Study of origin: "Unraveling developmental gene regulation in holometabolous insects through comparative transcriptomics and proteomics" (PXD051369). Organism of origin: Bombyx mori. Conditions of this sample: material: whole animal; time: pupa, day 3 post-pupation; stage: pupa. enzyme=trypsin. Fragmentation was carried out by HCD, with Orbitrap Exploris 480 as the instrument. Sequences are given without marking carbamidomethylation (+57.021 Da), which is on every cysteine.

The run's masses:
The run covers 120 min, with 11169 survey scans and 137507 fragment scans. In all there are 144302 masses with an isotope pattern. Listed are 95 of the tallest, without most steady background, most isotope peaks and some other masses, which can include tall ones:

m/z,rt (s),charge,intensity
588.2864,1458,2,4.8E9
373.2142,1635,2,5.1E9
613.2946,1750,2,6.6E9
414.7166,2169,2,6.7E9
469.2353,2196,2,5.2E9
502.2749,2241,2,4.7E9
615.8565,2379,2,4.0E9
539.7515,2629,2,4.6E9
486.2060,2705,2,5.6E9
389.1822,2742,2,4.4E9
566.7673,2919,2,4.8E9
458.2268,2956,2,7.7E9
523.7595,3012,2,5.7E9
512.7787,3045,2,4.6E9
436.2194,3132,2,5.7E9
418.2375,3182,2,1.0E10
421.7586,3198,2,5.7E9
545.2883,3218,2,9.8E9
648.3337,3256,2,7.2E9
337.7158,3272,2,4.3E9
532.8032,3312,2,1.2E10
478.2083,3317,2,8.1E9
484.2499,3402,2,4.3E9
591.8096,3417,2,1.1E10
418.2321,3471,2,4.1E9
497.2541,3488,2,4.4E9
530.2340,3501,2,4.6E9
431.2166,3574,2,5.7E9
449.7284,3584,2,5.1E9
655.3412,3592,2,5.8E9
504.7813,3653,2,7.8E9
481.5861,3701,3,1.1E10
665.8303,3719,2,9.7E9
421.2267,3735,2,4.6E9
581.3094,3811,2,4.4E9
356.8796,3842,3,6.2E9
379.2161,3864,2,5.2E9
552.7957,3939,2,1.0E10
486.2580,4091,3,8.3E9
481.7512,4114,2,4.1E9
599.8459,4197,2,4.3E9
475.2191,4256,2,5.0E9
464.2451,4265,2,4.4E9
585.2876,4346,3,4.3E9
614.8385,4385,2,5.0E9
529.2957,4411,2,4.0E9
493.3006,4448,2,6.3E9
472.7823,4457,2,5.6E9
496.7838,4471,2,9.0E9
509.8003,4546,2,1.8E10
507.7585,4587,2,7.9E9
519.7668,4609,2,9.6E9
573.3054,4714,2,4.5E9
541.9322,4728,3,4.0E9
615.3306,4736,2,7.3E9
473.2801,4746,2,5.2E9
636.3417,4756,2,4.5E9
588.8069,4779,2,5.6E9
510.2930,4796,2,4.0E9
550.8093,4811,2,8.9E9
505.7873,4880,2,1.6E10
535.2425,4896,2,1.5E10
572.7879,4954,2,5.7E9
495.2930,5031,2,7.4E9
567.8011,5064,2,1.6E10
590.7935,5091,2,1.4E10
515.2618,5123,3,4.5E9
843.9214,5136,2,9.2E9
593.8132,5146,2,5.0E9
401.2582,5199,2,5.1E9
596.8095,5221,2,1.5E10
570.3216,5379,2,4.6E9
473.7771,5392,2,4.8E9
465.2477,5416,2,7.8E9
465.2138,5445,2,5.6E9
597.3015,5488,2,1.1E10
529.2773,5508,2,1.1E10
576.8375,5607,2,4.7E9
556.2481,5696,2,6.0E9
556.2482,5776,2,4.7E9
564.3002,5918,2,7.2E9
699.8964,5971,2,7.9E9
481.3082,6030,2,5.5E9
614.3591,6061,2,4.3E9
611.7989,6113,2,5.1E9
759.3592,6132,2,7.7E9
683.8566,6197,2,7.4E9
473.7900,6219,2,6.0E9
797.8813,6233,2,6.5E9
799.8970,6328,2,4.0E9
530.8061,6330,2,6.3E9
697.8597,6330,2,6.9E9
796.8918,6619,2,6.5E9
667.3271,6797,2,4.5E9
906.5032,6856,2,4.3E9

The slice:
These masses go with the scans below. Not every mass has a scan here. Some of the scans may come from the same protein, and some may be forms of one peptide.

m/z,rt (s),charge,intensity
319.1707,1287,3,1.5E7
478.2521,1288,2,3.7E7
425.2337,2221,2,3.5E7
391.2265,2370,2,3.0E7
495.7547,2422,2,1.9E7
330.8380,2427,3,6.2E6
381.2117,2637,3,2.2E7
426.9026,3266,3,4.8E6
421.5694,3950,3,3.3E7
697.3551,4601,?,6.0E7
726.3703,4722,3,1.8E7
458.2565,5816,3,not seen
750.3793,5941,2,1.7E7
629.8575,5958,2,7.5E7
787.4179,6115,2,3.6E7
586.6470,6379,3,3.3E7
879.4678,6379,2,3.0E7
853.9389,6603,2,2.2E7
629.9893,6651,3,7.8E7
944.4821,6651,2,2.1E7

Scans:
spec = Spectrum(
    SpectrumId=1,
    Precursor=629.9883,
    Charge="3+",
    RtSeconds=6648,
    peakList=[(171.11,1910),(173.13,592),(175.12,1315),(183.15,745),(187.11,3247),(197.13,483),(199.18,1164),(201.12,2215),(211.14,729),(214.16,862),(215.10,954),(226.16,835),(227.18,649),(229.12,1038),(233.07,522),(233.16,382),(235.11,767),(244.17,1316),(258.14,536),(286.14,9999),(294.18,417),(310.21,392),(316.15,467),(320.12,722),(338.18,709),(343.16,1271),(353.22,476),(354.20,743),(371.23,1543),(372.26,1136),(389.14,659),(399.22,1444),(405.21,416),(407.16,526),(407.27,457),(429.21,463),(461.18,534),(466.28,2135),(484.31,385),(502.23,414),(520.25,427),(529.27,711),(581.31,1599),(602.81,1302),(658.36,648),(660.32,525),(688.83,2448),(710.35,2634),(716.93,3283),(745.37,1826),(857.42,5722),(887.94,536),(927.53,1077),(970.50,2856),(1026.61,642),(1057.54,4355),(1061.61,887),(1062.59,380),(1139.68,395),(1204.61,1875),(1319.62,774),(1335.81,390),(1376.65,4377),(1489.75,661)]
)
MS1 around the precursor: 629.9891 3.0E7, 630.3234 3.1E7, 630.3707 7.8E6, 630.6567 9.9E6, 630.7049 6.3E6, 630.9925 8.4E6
Best candidate: IGDLLGDFSLFEDKYR
Estimated probability: 0.99
Runners-up: n/a
From: Adenylosuccinate synthetase (A0A8R2R9Y5)
Ions assigned: b3 at 286.14, y6 at 857.42, y11 at 1376.65, y8 at 1057.54, y7 at 970.50, y5 at 710.35, y11²⁺ at 688.83, int. SL at 201.12, y3 at 466.28, b2 at 171.11, y9 at 1204.61, y12²⁺ at 745.37, y4 at 581.31, a4 at 371.23, b4 at 399.22, y1 at 175.12, y9²⁺ at 602.81, int. LL-CO at 199.18, int. DL at 229.12, y10 at 1319.62, int. FS at 235.11, int. GDF at 320.12, y8²⁺ at 529.27, y2 at 338.18, y12 at 1489.75, int. LL at 227.18, int. SL-CO at 173.13, a3 at 258.14, y15²⁺ at 887.94, int. GDFS at 407.16, y10²⁺ at 660.32, y6²⁺ at 429.21
Probable second peptide in the scan: DVQLPPVLVGVLGNDPKK (3+, m/z 630.04): b2 at 215.10, b3 at 343.16, y3 at 372.26, y6 at 658.36, y9 at 927.53, y11 at 1139.68

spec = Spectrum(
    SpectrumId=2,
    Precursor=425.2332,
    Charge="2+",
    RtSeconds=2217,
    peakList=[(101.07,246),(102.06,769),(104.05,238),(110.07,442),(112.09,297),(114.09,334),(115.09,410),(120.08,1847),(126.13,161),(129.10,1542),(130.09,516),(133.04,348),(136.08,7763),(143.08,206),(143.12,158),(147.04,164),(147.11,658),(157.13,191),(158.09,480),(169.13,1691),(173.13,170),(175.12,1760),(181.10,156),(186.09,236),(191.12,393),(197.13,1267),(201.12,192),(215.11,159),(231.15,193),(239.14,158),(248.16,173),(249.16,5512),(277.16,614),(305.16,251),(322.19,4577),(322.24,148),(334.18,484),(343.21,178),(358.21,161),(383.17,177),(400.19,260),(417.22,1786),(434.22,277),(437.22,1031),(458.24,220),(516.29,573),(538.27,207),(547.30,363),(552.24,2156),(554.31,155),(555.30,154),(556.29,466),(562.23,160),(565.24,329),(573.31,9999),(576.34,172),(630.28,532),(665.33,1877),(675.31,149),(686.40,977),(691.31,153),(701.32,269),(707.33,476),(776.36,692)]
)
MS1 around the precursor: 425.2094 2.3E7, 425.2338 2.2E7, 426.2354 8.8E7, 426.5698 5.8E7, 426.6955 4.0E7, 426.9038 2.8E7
Best candidate: YIGVGQGR
Estimated probability: 0.99
Runners-up: n/a
From: Adenylosuccinate synthetase (A0A8R2R9Y5)
Ions assigned: y6 at 573.31, immonium Y at 136.08, a2 at 249.16, y4 at 417.22, y1 at 175.12, y7 at 686.40, b2 at 277.16, y5 at 516.29, b3 at 334.18, y1-NH3 at 158.09, y6-NH3 at 556.29, immonium R-NH3 at 112.09, y4-NH3 at 400.19, immonium Q at 101.07, int. GQ at 186.09, y2-NH3 at 215.11

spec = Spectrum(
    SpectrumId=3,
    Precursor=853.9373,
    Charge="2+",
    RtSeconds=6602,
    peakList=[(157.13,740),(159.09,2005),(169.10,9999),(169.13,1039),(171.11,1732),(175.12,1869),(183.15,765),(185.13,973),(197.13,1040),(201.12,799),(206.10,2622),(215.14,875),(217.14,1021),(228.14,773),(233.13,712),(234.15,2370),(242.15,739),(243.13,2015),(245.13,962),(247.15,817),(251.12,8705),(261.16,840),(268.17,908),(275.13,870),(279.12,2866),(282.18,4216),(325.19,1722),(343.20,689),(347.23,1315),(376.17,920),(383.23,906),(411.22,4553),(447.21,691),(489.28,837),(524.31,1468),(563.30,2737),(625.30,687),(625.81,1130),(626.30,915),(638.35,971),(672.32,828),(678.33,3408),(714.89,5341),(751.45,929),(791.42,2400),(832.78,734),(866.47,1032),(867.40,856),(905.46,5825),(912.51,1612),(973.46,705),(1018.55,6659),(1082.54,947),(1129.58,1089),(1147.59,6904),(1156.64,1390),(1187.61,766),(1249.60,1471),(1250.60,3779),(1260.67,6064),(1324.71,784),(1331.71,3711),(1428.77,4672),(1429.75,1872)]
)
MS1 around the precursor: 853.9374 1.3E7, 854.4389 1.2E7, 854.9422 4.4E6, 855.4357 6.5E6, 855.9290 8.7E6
Best candidate: MFPALELNIDSELSK
Estimated probability: 0.99
Runners-up: n/a
From: Adenylosuccinate synthetase (A0A8R2R9Y5)
Ions assigned: int. PA at 169.10, a2 at 251.12, y10 at 1147.59, y9 at 1018.55, y11 at 1260.67, y8 at 905.46, y13²⁺ at 714.89, y13 at 1428.77, int. PALE at 411.22, int. PAL at 282.18, y12 at 1331.71, y6 at 678.33, b2 at 279.12, y5 at 563.30, y7 at 791.42, y2 at 234.15, int. LE at 243.13, int. PALEL at 524.31, y3 at 347.23, y10-H2O at 1129.58, int. FP-CO at 217.14, int. AL at 185.13, int. PALELN at 638.35, int. FP at 245.13, b3 at 376.17, int. LE-CO at 215.14, int. LS at 201.12, int. LN at 228.14, int. AL-CO at 157.13, b4 at 447.21

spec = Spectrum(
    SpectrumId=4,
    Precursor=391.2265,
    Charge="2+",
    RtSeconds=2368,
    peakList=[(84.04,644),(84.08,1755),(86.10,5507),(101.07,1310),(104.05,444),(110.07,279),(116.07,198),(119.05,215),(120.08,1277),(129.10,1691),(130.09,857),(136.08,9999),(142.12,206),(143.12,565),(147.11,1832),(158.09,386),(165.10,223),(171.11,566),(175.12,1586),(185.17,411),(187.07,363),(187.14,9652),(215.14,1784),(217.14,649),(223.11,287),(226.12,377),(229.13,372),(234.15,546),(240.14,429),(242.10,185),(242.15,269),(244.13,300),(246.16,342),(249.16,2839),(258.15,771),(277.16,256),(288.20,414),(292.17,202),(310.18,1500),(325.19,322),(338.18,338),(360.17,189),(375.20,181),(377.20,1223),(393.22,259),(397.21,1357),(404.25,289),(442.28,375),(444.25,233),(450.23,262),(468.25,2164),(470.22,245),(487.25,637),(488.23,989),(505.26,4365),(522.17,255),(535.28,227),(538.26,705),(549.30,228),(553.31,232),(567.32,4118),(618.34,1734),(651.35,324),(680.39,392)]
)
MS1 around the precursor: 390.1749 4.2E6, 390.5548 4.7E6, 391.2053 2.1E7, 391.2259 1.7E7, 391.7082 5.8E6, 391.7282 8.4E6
Best candidate: TLVASYK
Estimated probability: 0.98
Runners-up: n/a
From: Adenylosuccinate synthetase (A0A8R2R9Y5)
Ions assigned: immonium Y at 136.08, a2 at 187.14, immonium L/I at 86.10, y5 at 567.32, y4 at 468.25, y1 at 147.11, b2 at 215.14, immonium K-NH3 at 84.08, y1-H2O at 129.10, y2 at 310.18, y3 at 397.21, y1-NH3 at 130.09, int. VAS at 258.15, int. VA at 171.11, int. VA-CO at 143.12, int. VAS-H2O at 240.14, y4-H2O at 450.23, y5-H2O at 549.30, y2-H2O at 292.17

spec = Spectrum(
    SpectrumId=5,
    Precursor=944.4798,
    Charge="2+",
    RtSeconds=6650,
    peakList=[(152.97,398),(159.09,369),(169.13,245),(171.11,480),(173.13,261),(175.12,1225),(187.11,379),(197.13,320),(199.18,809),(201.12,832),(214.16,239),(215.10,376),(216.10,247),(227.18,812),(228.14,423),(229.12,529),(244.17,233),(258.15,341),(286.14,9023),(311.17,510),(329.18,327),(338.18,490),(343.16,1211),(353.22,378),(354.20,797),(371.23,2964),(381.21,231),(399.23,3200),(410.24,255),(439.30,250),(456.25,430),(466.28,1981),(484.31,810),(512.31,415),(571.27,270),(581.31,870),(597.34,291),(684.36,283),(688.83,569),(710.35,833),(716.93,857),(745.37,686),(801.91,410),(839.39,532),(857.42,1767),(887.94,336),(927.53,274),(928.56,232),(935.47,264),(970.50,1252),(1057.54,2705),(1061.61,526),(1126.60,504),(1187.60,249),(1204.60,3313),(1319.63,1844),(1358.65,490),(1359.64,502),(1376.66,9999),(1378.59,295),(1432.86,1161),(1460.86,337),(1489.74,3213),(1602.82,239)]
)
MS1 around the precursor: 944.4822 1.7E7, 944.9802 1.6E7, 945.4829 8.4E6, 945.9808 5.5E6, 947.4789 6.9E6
Same neutral mass as scan 1, in a different charge state and at about the same time. Shared peaks include that scan's y8, y9, y10, y11, y11²⁺, y12, y12²⁺ and y15²⁺.
Best candidate: IGDLLGDFSLFEDKYR
Estimated probability: 0.99
Runners-up: n/a
From: Adenylosuccinate synthetase (A0A8R2R9Y5)
Ions assigned: y11 at 1376.66, b3 at 286.14, y9 at 1204.60, y12 at 1489.74, b4 at 399.23, a4 at 371.23, y8 at 1057.54, y3 at 466.28, y10 at 1319.63, y6 at 857.42, y7 at 970.50, y1 at 175.12, y4 at 581.31, y5 at 710.35, int. SL at 201.12, int. LL at 227.18, a5 at 484.31, int. LL-CO at 199.18, y12²⁺ at 745.37, y11²⁺ at 688.83, int. DL at 229.12, y11-NH3 at 1359.64, y2 at 338.18, y11-H2O at 1358.65, b2 at 171.11, b5 at 512.31, y13²⁺ at 801.91, a3 at 258.15, y15²⁺ at 887.94, b7 at 684.36, precursor-H2O²⁺ at 935.47, int. SL-CO at 173.13, y13 at 1602.82, b4-H2O at 381.21

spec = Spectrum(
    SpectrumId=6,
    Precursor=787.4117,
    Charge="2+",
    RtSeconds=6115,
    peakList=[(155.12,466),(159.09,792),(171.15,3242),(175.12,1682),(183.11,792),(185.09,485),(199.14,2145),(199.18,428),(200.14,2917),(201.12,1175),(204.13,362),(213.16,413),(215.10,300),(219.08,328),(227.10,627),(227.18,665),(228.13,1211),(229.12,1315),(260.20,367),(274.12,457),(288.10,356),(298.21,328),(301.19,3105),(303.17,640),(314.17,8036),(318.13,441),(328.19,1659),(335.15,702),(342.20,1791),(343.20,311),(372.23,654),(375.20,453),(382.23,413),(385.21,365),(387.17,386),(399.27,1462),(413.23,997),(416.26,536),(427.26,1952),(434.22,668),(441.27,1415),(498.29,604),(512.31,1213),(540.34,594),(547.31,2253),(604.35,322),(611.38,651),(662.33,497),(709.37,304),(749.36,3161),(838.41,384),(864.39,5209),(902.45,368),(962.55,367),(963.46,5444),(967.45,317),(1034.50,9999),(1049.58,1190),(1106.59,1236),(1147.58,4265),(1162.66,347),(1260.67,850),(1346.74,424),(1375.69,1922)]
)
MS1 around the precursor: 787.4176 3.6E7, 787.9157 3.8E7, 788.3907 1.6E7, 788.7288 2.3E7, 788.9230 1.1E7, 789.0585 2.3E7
Best candidate: VVDLLAVDSDIVCR
Estimated probability: 0.90
Runners-up: n/a
From: Adenylosuccinate synthetase (A0A8R2R9Y5)
Ions assigned: y9 at 1034.50, b3 at 314.17, y8 at 963.46, y7 at 864.39, y10 at 1147.58, a2 at 171.15, y6 at 749.36, y4 at 547.31, b2 at 199.14, b4 at 427.26, y12 at 1375.69, int. DLL at 342.20, y1 at 175.12, int. VDL at 328.19, int. VDLL at 441.27, int. DL at 229.12, int. DL-CO at 201.12, y11 at 1260.67, y2 at 335.15, y3 at 434.22, int. LL at 227.18, b6 at 611.38, b5 at 540.34, y5 at 662.33, y2-NH3 at 318.13, int. LL-CO at 199.18, int. IV at 213.16, int. LLA at 298.21, int. VD at 215.10
Probable second peptide in the scan: LNPSISNVFATAALR (2+, m/z 787.43): b2 at 228.13, y9 at 962.55, y10 at 1049.58, y11 at 1162.66, y13 at 1346.74

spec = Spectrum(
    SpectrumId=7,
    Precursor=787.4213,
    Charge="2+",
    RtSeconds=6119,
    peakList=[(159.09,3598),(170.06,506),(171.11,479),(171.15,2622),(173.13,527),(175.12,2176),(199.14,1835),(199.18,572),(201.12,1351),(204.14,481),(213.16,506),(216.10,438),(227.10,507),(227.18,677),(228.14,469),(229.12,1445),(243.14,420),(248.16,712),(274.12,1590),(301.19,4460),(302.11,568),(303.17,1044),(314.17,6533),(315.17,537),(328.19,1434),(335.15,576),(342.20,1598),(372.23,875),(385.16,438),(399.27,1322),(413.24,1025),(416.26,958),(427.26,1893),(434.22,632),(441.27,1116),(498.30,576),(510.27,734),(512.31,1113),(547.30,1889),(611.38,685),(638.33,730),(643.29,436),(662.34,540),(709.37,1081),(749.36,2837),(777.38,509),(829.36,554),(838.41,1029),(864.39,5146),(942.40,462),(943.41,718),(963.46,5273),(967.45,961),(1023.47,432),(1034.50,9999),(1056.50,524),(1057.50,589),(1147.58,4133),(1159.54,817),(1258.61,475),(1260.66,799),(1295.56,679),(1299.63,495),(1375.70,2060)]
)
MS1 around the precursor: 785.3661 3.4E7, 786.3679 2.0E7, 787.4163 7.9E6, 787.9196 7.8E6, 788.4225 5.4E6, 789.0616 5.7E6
The same precursor as scan 6 and at about the same time. Recurring here: that scan's y5, y6, y7, y8, y9, y10, y11 and y12.
Best candidate: VVDLLAVDSDIVCR
Estimated probability: 0.99
Runners-up: n/a
From: Adenylosuccinate synthetase (A0A8R2R9Y5)
Ions assigned: y9 at 1034.50, b3 at 314.17, y8 at 963.46, y7 at 864.39, y10 at 1147.58, y6 at 749.36, a2 at 171.15, y1 at 175.12, y12 at 1375.70, b4 at 427.26, y4 at 547.30, b2 at 199.14, int. DLL at 342.20, int. DL at 229.12, int. VDL at 328.19, int. DL-CO at 201.12, int. VDLL at 441.27, int. DLLA at 413.24, y11 at 1260.66, b6 at 611.38, int. LL at 227.18, y3 at 434.22, y2 at 335.15, int. LL-CO at 199.18, y5 at 662.34, int. IV at 213.16, int. AV at 171.11

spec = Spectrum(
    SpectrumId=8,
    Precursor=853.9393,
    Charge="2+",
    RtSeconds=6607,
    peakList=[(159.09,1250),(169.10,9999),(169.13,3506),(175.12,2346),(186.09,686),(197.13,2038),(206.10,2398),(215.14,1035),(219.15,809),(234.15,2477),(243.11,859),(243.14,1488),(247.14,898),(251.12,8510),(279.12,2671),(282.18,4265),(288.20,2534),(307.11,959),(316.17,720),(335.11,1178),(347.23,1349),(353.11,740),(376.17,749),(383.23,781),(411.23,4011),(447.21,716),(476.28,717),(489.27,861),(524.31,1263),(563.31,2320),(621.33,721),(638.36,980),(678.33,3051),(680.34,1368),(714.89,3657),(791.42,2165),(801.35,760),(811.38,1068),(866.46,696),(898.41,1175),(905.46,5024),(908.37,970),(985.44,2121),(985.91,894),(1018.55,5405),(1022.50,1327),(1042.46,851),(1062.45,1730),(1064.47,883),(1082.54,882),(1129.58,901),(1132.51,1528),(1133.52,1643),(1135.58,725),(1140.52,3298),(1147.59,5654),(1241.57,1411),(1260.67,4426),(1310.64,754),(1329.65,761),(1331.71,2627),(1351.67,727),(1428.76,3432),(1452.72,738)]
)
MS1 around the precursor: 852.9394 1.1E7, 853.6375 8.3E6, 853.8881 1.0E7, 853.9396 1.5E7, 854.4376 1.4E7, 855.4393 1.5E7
Same precursor as scan 3 and at about the same time. The peaks in common include that scan's y7, y8, y9, y10, y11, y12, y13 and y13²⁺.
Best candidate: MFPALELNIDSELSK
Estimated probability: 0.99
Runners-up: n/a
From: Adenylosuccinate synthetase (A0A8R2R9Y5)
Ions assigned: int. PA at 169.10, a2 at 251.12, y10 at 1147.59, y9 at 1018.55, y8 at 905.46, y11 at 1260.67, int. PAL at 282.18, int. PALE at 411.23, y13²⁺ at 714.89, y13 at 1428.76, y6 at 678.33, b2 at 279.12, y12 at 1331.71, y2 at 234.15, y5 at 563.31, y7 at 791.42, int. LE at 243.14, y3 at 347.23, int. PALEL at 524.31, int. LE-CO at 215.14, int. PALELN at 638.36, y10-H2O at 1129.58, b3 at 376.17, int. FPA at 316.17, y4 at 476.28, b4 at 447.21

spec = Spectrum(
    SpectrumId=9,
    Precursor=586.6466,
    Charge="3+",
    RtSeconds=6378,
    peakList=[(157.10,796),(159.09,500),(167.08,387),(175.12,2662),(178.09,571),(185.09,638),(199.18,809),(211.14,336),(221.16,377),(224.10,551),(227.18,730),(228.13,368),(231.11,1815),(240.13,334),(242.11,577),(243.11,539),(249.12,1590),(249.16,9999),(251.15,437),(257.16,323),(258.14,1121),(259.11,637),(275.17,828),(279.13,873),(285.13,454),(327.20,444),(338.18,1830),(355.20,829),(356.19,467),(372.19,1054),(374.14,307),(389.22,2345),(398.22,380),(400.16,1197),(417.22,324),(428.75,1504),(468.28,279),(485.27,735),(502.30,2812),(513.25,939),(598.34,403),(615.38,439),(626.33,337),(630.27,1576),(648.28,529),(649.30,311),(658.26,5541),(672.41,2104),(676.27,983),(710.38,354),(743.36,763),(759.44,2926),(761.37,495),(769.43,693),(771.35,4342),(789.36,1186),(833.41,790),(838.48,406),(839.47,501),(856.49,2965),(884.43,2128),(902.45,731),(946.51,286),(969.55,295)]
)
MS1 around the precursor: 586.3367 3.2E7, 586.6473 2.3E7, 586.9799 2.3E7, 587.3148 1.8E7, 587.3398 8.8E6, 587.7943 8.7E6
Best candidate: EFDFHLLPSGIINQK
Estimated probability: 0.99
Runners-up: n/a
From: Adenylosuccinate synthetase (A0A8R2R9Y5)
Ions assigned: b5-H2O at 658.26, b6-H2O at 771.35, y8 at 856.49, y7 at 759.44, y4 at 502.30, y3 at 389.22, b7-H2O at 884.43, y6 at 672.41, a2 at 249.12, y8²⁺ at 428.75, int. DFH at 400.16, b6 at 789.36, y2-NH3 at 258.14, y3-NH3 at 372.19, b5 at 676.27, int. DFHL at 513.25, int. LPSG at 355.20, y2 at 275.17, int. LL-CO at 199.18, int. PS-CO at 157.10, y4-NH3 at 485.27, b7 at 902.45, int. LL at 227.18, int. PS at 185.09, b2-H2O at 259.11, int. PSG at 242.11, int. PSG-H2O at 224.10, int. NQ at 243.11, a5 at 648.28, a6 at 761.37, int. INQ at 356.19, int. FH at 285.13, y5 at 615.38, int. HL at 251.15, y8-H2O at 838.48, int. PS-H2O at 167.08, int. FHL at 398.22, int. LP at 211.14, y2-H2O at 257.16, b3-H2O at 374.14

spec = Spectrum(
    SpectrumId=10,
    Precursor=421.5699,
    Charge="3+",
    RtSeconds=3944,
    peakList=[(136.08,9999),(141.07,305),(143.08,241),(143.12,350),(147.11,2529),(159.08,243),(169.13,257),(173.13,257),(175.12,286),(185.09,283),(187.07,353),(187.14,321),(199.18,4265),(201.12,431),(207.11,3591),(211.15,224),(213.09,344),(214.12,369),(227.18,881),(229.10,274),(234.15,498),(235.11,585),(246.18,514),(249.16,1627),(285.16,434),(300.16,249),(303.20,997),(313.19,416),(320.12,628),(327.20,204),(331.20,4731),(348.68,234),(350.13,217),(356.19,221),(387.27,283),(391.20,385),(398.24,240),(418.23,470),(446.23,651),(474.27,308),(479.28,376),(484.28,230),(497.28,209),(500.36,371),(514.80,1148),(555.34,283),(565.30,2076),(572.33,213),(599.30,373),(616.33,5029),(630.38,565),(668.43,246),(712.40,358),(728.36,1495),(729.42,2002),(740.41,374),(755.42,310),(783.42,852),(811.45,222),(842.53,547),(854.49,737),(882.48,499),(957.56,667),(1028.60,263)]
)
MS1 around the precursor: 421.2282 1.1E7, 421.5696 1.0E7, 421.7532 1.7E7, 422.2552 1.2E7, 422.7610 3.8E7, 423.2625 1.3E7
Best candidate: AYADLVRPMVK
Estimated probability: 0.99
Runners-up: n/a
From: Adenylosuccinate synthetase (A0A8R2R9Y5)
Ions assigned: immonium Y at 136.08, a2 at 207.11, y1 at 147.11, y9²⁺ at 514.80, y8 at 957.56, b2 at 235.11, y5 at 630.38, y7 at 842.53, y2 at 246.18, y8²⁺ at 479.28, y4 at 474.27, y9 at 1028.60, int. ADL at 300.16, int. YAD at 350.13

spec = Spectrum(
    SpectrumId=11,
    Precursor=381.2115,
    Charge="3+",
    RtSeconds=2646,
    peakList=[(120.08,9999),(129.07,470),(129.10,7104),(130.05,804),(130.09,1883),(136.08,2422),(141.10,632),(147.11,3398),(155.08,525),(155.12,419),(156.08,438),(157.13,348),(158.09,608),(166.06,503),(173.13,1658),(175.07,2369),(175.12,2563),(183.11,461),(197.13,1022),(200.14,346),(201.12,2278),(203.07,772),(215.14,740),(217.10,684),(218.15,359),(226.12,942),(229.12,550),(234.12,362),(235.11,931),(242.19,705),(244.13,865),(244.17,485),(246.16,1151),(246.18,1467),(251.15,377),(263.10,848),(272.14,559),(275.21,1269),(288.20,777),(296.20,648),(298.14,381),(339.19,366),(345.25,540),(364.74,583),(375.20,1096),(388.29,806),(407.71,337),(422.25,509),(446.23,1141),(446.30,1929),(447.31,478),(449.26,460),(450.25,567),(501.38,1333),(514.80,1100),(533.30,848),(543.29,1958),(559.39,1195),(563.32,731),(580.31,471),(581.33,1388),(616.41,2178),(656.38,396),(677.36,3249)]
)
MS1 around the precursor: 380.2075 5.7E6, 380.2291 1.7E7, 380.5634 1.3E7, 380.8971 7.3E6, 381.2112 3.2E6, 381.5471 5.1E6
Best candidate: ELDKLPAEAR
Estimated probability: 0.99
Runners-up: n/a
From: Adenylosuccinate synthetase (A0A8R2R9Y5)
Ions assigned: y1 at 175.12, y5 at 543.29, b5-H2O at 581.33, y2 at 246.16, y4 at 446.23, y3 at 375.20, a2 at 215.14, y1-NH3 at 158.09, y8²⁺ at 450.25, y5²⁺ at 272.14, y6 at 656.38

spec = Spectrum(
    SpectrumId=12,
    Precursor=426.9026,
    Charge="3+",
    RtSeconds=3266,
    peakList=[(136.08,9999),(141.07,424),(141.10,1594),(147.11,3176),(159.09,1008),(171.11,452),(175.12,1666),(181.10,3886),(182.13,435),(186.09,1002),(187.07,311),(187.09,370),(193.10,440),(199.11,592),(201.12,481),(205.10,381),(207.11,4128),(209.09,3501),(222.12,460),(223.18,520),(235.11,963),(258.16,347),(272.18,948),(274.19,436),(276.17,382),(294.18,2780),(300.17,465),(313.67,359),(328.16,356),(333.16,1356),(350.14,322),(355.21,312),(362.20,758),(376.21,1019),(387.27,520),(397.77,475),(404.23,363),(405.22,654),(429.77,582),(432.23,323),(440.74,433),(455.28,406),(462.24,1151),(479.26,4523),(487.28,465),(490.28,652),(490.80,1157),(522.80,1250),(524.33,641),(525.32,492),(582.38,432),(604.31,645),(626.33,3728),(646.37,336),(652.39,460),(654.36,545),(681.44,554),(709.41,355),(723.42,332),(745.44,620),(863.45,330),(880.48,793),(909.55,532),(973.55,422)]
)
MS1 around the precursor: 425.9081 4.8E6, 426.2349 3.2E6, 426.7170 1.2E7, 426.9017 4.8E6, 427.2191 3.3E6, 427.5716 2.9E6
Relative to scan 10, the neutral mass is about 16.00 Da heavier. Shared peaks include that scan's b2 and y1. Moved by the same mass, divided by the ion's charge: scan 10's y4 to 490.28, y5 to 646.37, y8 to 973.55, y8²⁺ to 487.28, y9²⁺ to 522.80.
Best candidate: AYADLVRPM(+15.99)VK
Estimated probability: 0.99
Runners-up: n/a
From: Adenylosuccinate synthetase (A0A8R2R9Y5)
Ions assigned: immonium Y at 136.08, a2 at 207.11, y1 at 147.11, y9²⁺ at 522.80, y9-CH4SO²⁺ at 490.80, b2 at 235.11, y4 at 490.28, y6 at 745.44, y7²⁺ at 429.77, y6-CH4SO at 681.44, y8-CH4SO at 909.55, y7-CH4SO²⁺ at 397.77, y8²⁺ at 487.28, y5-CH4SO at 582.38, y8 at 973.55, y8-CH4SO²⁺ at 455.28, y5 at 646.37, int. YAD at 350.14
Probable second peptide in the scan: LWVGNGQHIVR (3+, m/z 426.91): y1 at 175.12, y2 at 274.19, y3 at 387.27, y4 at 524.33, y5 at 652.39, y6 at 709.41, y8 at 880.48

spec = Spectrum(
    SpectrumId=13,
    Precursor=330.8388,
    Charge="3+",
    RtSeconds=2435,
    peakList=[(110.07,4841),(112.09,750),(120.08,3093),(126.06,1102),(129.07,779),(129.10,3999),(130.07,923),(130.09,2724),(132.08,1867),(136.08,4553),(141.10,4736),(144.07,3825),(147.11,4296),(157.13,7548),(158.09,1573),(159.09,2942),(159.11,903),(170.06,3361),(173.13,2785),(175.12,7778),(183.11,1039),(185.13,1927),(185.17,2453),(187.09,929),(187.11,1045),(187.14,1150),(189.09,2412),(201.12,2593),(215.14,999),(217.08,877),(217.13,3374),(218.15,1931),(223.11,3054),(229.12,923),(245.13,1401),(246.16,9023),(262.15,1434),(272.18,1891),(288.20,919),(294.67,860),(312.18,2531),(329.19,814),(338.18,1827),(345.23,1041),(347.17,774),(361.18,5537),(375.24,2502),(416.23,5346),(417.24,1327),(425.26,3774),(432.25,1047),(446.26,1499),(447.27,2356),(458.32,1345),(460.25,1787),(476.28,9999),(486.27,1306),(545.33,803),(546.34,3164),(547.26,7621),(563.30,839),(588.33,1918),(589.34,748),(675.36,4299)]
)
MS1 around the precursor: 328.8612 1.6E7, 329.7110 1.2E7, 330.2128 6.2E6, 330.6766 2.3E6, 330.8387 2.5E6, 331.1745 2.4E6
Best candidate: DTVSYLHR
Estimated probability: 0.99
Runners-up: n/a
From: Adenylosuccinate synthetase (A0A8R2R9Y5)
Ions assigned: y1 at 175.12, immonium H at 110.07, immonium Y at 136.08, y5 at 675.36, y3 at 425.26, y2 at 312.18, a2 at 189.09, y4 at 588.33, y5²⁺ at 338.18, y1-NH3 at 158.09, b2 at 217.08, y4²⁺ at 294.67, immonium R-NH3 at 112.09

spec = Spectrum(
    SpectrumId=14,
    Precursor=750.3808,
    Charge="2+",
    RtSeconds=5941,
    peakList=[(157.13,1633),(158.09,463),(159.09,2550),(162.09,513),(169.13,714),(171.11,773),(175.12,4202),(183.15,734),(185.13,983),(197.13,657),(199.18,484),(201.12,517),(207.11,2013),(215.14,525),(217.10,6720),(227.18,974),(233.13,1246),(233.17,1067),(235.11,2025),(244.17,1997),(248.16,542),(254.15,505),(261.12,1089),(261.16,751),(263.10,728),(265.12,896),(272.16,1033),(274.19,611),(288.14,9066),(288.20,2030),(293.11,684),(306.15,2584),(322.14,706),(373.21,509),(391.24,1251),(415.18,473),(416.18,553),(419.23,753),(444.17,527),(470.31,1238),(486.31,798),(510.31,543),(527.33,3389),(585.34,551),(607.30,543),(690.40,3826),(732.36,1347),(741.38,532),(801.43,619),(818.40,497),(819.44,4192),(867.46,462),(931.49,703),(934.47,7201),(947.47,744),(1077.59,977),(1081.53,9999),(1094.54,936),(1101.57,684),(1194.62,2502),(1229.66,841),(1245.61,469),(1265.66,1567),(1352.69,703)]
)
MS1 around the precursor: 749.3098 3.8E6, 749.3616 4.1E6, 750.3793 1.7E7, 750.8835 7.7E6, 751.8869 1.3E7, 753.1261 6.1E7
Best candidate: FSALFDEYGPVVR
Estimated probability: 0.99
Runners-up: n/a
From: CYP339A1 (CYP339A1, B2ZP81)
Ions assigned: y9 at 1081.53, b3-H2O at 288.14, y8 at 934.47, b2-H2O at 217.10, y1 at 175.12, y7 at 819.44, y6 at 690.40, y5 at 527.33, b3 at 306.15, y10 at 1194.62, b2 at 235.11, a2 at 207.11, int. AL-CO at 157.13, y11 at 1265.66, a4 at 391.24, y4 at 470.31, int. LF-CO at 233.17, int. SAL at 272.16, int. AL at 185.13, int. EY-CO at 265.12, b4 at 419.23, int. LF at 261.16, int. FD at 263.10, int. PV-CO at 169.13, y12 at 1352.69, int. EY at 293.11, int. PV at 197.13, y7-H2O at 801.43, y2 at 274.19, y5-NH3 at 510.31, precursor-H2O²⁺ at 741.38, int. GPV at 254.15, y1-NH3 at 158.09

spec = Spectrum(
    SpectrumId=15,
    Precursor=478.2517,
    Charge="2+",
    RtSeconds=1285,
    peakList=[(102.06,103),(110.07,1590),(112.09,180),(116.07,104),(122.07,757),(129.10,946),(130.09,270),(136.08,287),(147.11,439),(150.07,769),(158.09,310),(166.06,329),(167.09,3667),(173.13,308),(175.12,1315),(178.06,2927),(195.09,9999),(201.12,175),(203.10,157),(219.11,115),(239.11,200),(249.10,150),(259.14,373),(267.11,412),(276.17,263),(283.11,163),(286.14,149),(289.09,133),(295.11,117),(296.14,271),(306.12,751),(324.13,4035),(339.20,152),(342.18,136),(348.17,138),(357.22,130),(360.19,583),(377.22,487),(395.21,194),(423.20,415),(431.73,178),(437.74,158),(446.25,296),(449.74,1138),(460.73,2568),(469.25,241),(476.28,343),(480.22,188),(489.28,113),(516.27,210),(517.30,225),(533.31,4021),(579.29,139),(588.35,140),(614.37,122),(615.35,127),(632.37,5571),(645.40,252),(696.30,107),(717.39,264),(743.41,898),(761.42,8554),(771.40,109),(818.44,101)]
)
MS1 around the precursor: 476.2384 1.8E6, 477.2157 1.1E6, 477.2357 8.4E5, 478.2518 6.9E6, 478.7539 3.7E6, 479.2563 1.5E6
Best candidate: GHEVGVTTR
Estimated probability: 0.99
Runners-up: n/a
From: Adenylosuccinate synthetase (A0A8R2R9Y5)
Ions assigned: b2 at 195.09, y7 at 761.42, y6 at 632.37, b3 at 324.13, y5 at 533.31, a2 at 167.09, immonium H at 110.07, y1 at 175.12, y8²⁺ at 449.74, y7-H2O at 743.41, b3-H2O at 306.12, y3-NH3 at 360.19, y3 at 377.22, b4 at 423.20, int. HE at 267.11, y2-NH3 at 259.14, y4 at 476.28, y1-NH3 at 158.09, int. VT-CO at 173.13, a3 at 296.14, y2 at 276.17, precursor-H2O²⁺ at 469.25, y5-NH3 at 516.27, int. HE-CO at 239.11, a4 at 395.21, b5 at 480.22, immonium R-NH3 at 112.09, int. VT at 201.12, int. TT at 203.10, int. HE-H2O at 249.10, int. EVG at 286.14, b6 at 579.29, int. VGVT at 357.22, y6-H2O at 614.37, immonium E at 102.06

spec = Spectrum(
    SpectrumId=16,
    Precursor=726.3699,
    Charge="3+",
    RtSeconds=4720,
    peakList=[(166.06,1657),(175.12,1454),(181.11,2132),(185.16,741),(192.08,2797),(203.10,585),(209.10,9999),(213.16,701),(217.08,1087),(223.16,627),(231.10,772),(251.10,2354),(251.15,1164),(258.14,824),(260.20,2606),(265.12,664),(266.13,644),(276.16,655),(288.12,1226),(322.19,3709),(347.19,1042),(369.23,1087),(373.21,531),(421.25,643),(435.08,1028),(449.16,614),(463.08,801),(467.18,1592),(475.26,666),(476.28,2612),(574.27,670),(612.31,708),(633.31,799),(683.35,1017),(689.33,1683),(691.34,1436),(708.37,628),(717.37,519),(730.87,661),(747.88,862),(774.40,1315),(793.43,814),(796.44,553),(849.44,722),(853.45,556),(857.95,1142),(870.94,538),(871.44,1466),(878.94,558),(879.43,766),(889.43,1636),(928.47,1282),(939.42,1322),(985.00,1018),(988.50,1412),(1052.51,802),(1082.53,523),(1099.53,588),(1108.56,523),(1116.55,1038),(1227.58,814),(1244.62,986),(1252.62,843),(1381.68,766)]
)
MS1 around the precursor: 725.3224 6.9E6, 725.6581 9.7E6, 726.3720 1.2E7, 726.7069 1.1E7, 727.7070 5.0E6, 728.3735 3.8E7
Best candidate: AHLVFDIHQQVDGLQEAEK
Estimated probability: 0.99
Runners-up: n/a
From: Adenylosuccinate synthetase (A0A8R2R9Y5)
Ions assigned: b2 at 209.10, b3 at 322.19, a2 at 181.11, y8 at 889.43, y12²⁺ at 691.34, y9 at 988.50, y7 at 774.40, y16²⁺ at 928.47, int. HL at 251.15, y3 at 347.19, y10 at 1116.55, y17²⁺ at 985.00, b6 at 683.35, y11 at 1244.62, y13²⁺ at 747.88, y2-H2O at 258.14, y11-NH3 at 1227.58, y12 at 1381.68, int. LV-CO at 185.16, int. LV at 213.16, int. LVFD at 475.26, b13²⁺ at 730.87, y2 at 276.16, int. HQ at 266.13, b4 at 421.25, int. HL-CO at 223.16, y10-NH3 at 1099.53, b7 at 796.44

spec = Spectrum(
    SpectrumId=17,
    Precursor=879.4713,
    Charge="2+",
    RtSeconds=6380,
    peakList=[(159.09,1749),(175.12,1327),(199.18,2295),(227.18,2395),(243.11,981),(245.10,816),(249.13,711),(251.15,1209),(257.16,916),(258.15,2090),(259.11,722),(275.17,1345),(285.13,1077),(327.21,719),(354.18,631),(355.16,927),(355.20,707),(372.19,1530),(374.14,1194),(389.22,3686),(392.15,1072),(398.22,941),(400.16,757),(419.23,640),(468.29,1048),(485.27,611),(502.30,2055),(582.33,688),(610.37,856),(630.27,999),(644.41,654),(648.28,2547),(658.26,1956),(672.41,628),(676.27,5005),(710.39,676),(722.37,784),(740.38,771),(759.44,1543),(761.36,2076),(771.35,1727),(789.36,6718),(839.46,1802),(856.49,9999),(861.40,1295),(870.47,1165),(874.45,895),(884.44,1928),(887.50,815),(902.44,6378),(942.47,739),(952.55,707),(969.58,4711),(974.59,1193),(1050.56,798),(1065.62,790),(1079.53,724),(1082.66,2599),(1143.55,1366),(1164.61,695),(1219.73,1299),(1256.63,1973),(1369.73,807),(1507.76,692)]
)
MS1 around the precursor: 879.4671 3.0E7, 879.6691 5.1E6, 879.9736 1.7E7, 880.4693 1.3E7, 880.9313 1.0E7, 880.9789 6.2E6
The same neutral mass as scan 9, at another charge and at about the same time. The peaks in common include scan 9's b6, b7, y2, y3, y4, y6, y7 and y8.
Best candidate: EFDFHLLPSGIINQK
Estimated probability: 0.90
Runners-up: n/a
From: Adenylosuccinate synthetase (A0A8R2R9Y5)
Ions assigned: y8 at 856.49, b6 at 789.36, b7 at 902.44, b5 at 676.27, y9 at 969.58, y3 at 389.22, y10 at 1082.66, a5 at 648.28, int. LL at 227.18, int. LL-CO at 199.18, y2-NH3 at 258.15, a6 at 761.36, y4 at 502.30, b11 at 1256.63, b5-H2O at 658.26, b7-H2O at 884.44, y8-NH3 at 839.46, b6-H2O at 771.35, y7 at 759.44, y3-NH3 at 372.19, b10 at 1143.55, y2 at 275.17, y11 at 1219.73, int. HL at 251.15, b3-H2O at 374.14, precursor-H2O²⁺ at 870.47, int. FH at 285.13, b3 at 392.15, int. NQ at 243.11, int. FHL at 398.22, a7 at 874.45, y11²⁺ at 610.37, b12 at 1369.73, int. DFH at 400.16, b2-H2O at 259.11, a2 at 249.13, int. LPSG at 355.20, y9-NH3 at 952.55, int. PSGIIN at 582.33, y6 at 672.41, y4-NH3 at 485.27

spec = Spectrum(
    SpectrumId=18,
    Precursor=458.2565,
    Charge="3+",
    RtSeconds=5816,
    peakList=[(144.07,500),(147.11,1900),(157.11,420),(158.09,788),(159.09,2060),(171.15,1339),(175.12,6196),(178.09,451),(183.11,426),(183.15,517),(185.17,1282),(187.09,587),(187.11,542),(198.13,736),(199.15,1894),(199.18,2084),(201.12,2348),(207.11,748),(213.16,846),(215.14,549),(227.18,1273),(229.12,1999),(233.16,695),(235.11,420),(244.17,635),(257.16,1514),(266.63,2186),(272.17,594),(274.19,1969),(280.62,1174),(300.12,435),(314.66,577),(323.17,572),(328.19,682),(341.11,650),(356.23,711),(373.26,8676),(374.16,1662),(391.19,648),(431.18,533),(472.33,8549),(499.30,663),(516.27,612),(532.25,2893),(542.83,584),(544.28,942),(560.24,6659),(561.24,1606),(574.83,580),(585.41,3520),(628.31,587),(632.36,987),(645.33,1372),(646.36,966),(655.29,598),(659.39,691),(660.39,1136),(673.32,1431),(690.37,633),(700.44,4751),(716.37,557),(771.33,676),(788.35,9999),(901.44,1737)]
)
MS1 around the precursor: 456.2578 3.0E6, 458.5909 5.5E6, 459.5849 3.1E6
Best candidate: RCGWLDLVVVR
Estimated probability: 0.99
Runners-up: n/a
From: Adenylosuccinate synthetase (A0A8R2R9Y5)
Ions assigned: b6 at 788.35, y3 at 373.26, y4 at 472.33, b4 at 560.24, y1 at 175.12, y6 at 700.44, y5 at 585.41, a4 at 532.25, int. LD-CO at 201.12, immonium W at 159.09, int. LD at 229.12, y2 at 274.19, int. VV at 199.15, b7 at 901.44, b3 at 374.16, y2-NH3 at 257.16, b5 at 673.32, a5 at 645.33, int. VV-CO at 171.15, int. LV-CO at 185.17, b4²⁺ at 280.62, int. LV at 213.16, y1-NH3 at 158.09, y3-NH3 at 356.23, int. DLV at 328.19, b6-NH3 at 771.33, b2-NH3 at 300.12, y1-H2O at 157.11

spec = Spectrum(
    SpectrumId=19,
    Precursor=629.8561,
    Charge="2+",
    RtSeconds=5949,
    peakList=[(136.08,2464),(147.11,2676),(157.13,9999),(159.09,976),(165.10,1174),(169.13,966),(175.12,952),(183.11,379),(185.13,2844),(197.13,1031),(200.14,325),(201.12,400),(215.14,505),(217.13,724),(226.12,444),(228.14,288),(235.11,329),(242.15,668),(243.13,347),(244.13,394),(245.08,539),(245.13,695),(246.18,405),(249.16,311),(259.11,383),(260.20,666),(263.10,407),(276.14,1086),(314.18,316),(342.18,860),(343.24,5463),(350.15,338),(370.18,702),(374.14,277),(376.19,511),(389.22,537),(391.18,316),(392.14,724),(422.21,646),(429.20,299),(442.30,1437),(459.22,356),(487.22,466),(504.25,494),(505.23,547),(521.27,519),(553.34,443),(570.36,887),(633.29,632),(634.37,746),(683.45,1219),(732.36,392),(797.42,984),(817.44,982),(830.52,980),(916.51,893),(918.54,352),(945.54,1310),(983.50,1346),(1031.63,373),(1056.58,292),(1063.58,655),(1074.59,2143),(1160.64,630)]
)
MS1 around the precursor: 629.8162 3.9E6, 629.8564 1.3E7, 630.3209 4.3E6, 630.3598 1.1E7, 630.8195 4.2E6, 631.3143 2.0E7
Best candidate: AIEDFLQVPVK
Estimated probability: 0.99
Runners-up: n/a
From: Adenylosuccinate synthetase (A0A8R2R9Y5)
Ions assigned: a2 at 157.13, y3 at 343.24, b2 at 185.13, y1 at 147.11, y9 at 1074.59, y4 at 442.30, y8 at 945.54, y6 at 683.45, int. VP at 197.13, y7 at 830.52, int. VP-CO at 169.13, y5 at 570.36, int. LQ at 242.15, int. IEDF at 505.23, int. ED at 245.08, int. FLQ at 389.22, int. DFL at 376.19, int. IE-CO at 215.14, int. DFLQ at 504.25, y5-NH3 at 553.34, int. DF at 263.10, y2 at 246.18, int. IE at 243.13, int. DF-CO at 235.11, int. QV-CO at 200.14, b4 at 429.20, y9-H2O at 1056.58, int. QV at 228.14

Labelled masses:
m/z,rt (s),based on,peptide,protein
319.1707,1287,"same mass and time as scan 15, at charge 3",GHEVGVTTR,Adenylosuccinate synthetase (A0A8R2R9Y5)
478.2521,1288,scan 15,GHEVGVTTR,Adenylosuccinate synthetase (A0A8R2R9Y5)
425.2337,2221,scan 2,YIGVGQGR,Adenylosuccinate synthetase (A0A8R2R9Y5)
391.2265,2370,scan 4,TLVASYK,Adenylosuccinate synthetase (A0A8R2R9Y5)
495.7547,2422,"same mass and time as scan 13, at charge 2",DTVSYLHR,Adenylosuccinate synthetase (A0A8R2R9Y5)
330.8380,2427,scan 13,DTVSYLHR,Adenylosuccinate synthetase (A0A8R2R9Y5)
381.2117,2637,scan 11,ELDKLPAEAR,Adenylosuccinate synthetase (A0A8R2R9Y5)
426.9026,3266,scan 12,AYADLVRPM(+15.99)VK,Adenylosuccinate synthetase (A0A8R2R9Y5)
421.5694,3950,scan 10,AYADLVRPMVK,Adenylosuccinate synthetase (A0A8R2R9Y5)
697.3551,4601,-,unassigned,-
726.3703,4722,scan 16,AHLVFDIHQQVDGLQEAEK,Adenylosuccinate synthetase (A0A8R2R9Y5)
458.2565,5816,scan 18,RCGWLDLVVVR,Adenylosuccinate synthetase (A0A8R2R9Y5)
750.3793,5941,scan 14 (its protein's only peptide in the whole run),FSALFDEYGPVVR,CYP339A1 (rests on one peptide)
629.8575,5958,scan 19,AIEDFLQVPVK,Adenylosuccinate synthetase (A0A8R2R9Y5)
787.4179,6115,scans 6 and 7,VVDLLAVDSDIVCR,Adenylosuccinate synthetase (A0A8R2R9Y5)
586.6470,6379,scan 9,EFDFHLLPSGIINQK,Adenylosuccinate synthetase (A0A8R2R9Y5)
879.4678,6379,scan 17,EFDFHLLPSGIINQK,Adenylosuccinate synthetase (A0A8R2R9Y5)
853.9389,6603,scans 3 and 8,MFPALELNIDSELSK,Adenylosuccinate synthetase (A0A8R2R9Y5)
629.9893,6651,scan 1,IGDLLGDFSLFEDKYR,Adenylosuccinate synthetase (A0A8R2R9Y5)
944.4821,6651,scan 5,IGDLLGDFSLFEDKYR,Adenylosuccinate synthetase (A0A8R2R9Y5)

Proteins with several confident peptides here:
- Scans 1, 2, 3, 4, 5, 6, 7, 8, 9, 10, 11, 12, 13, 15, 16, 17, 18 and 19: 13 peptides of Adenylosuccinate synthetase (A0A8R2R9Y5). These scans cover residues 47-60, 77-91, 132-150, 177-199, 201-215, 218-236, 320-328, 332-342, 412-421 and 426-444 of its 451 residues.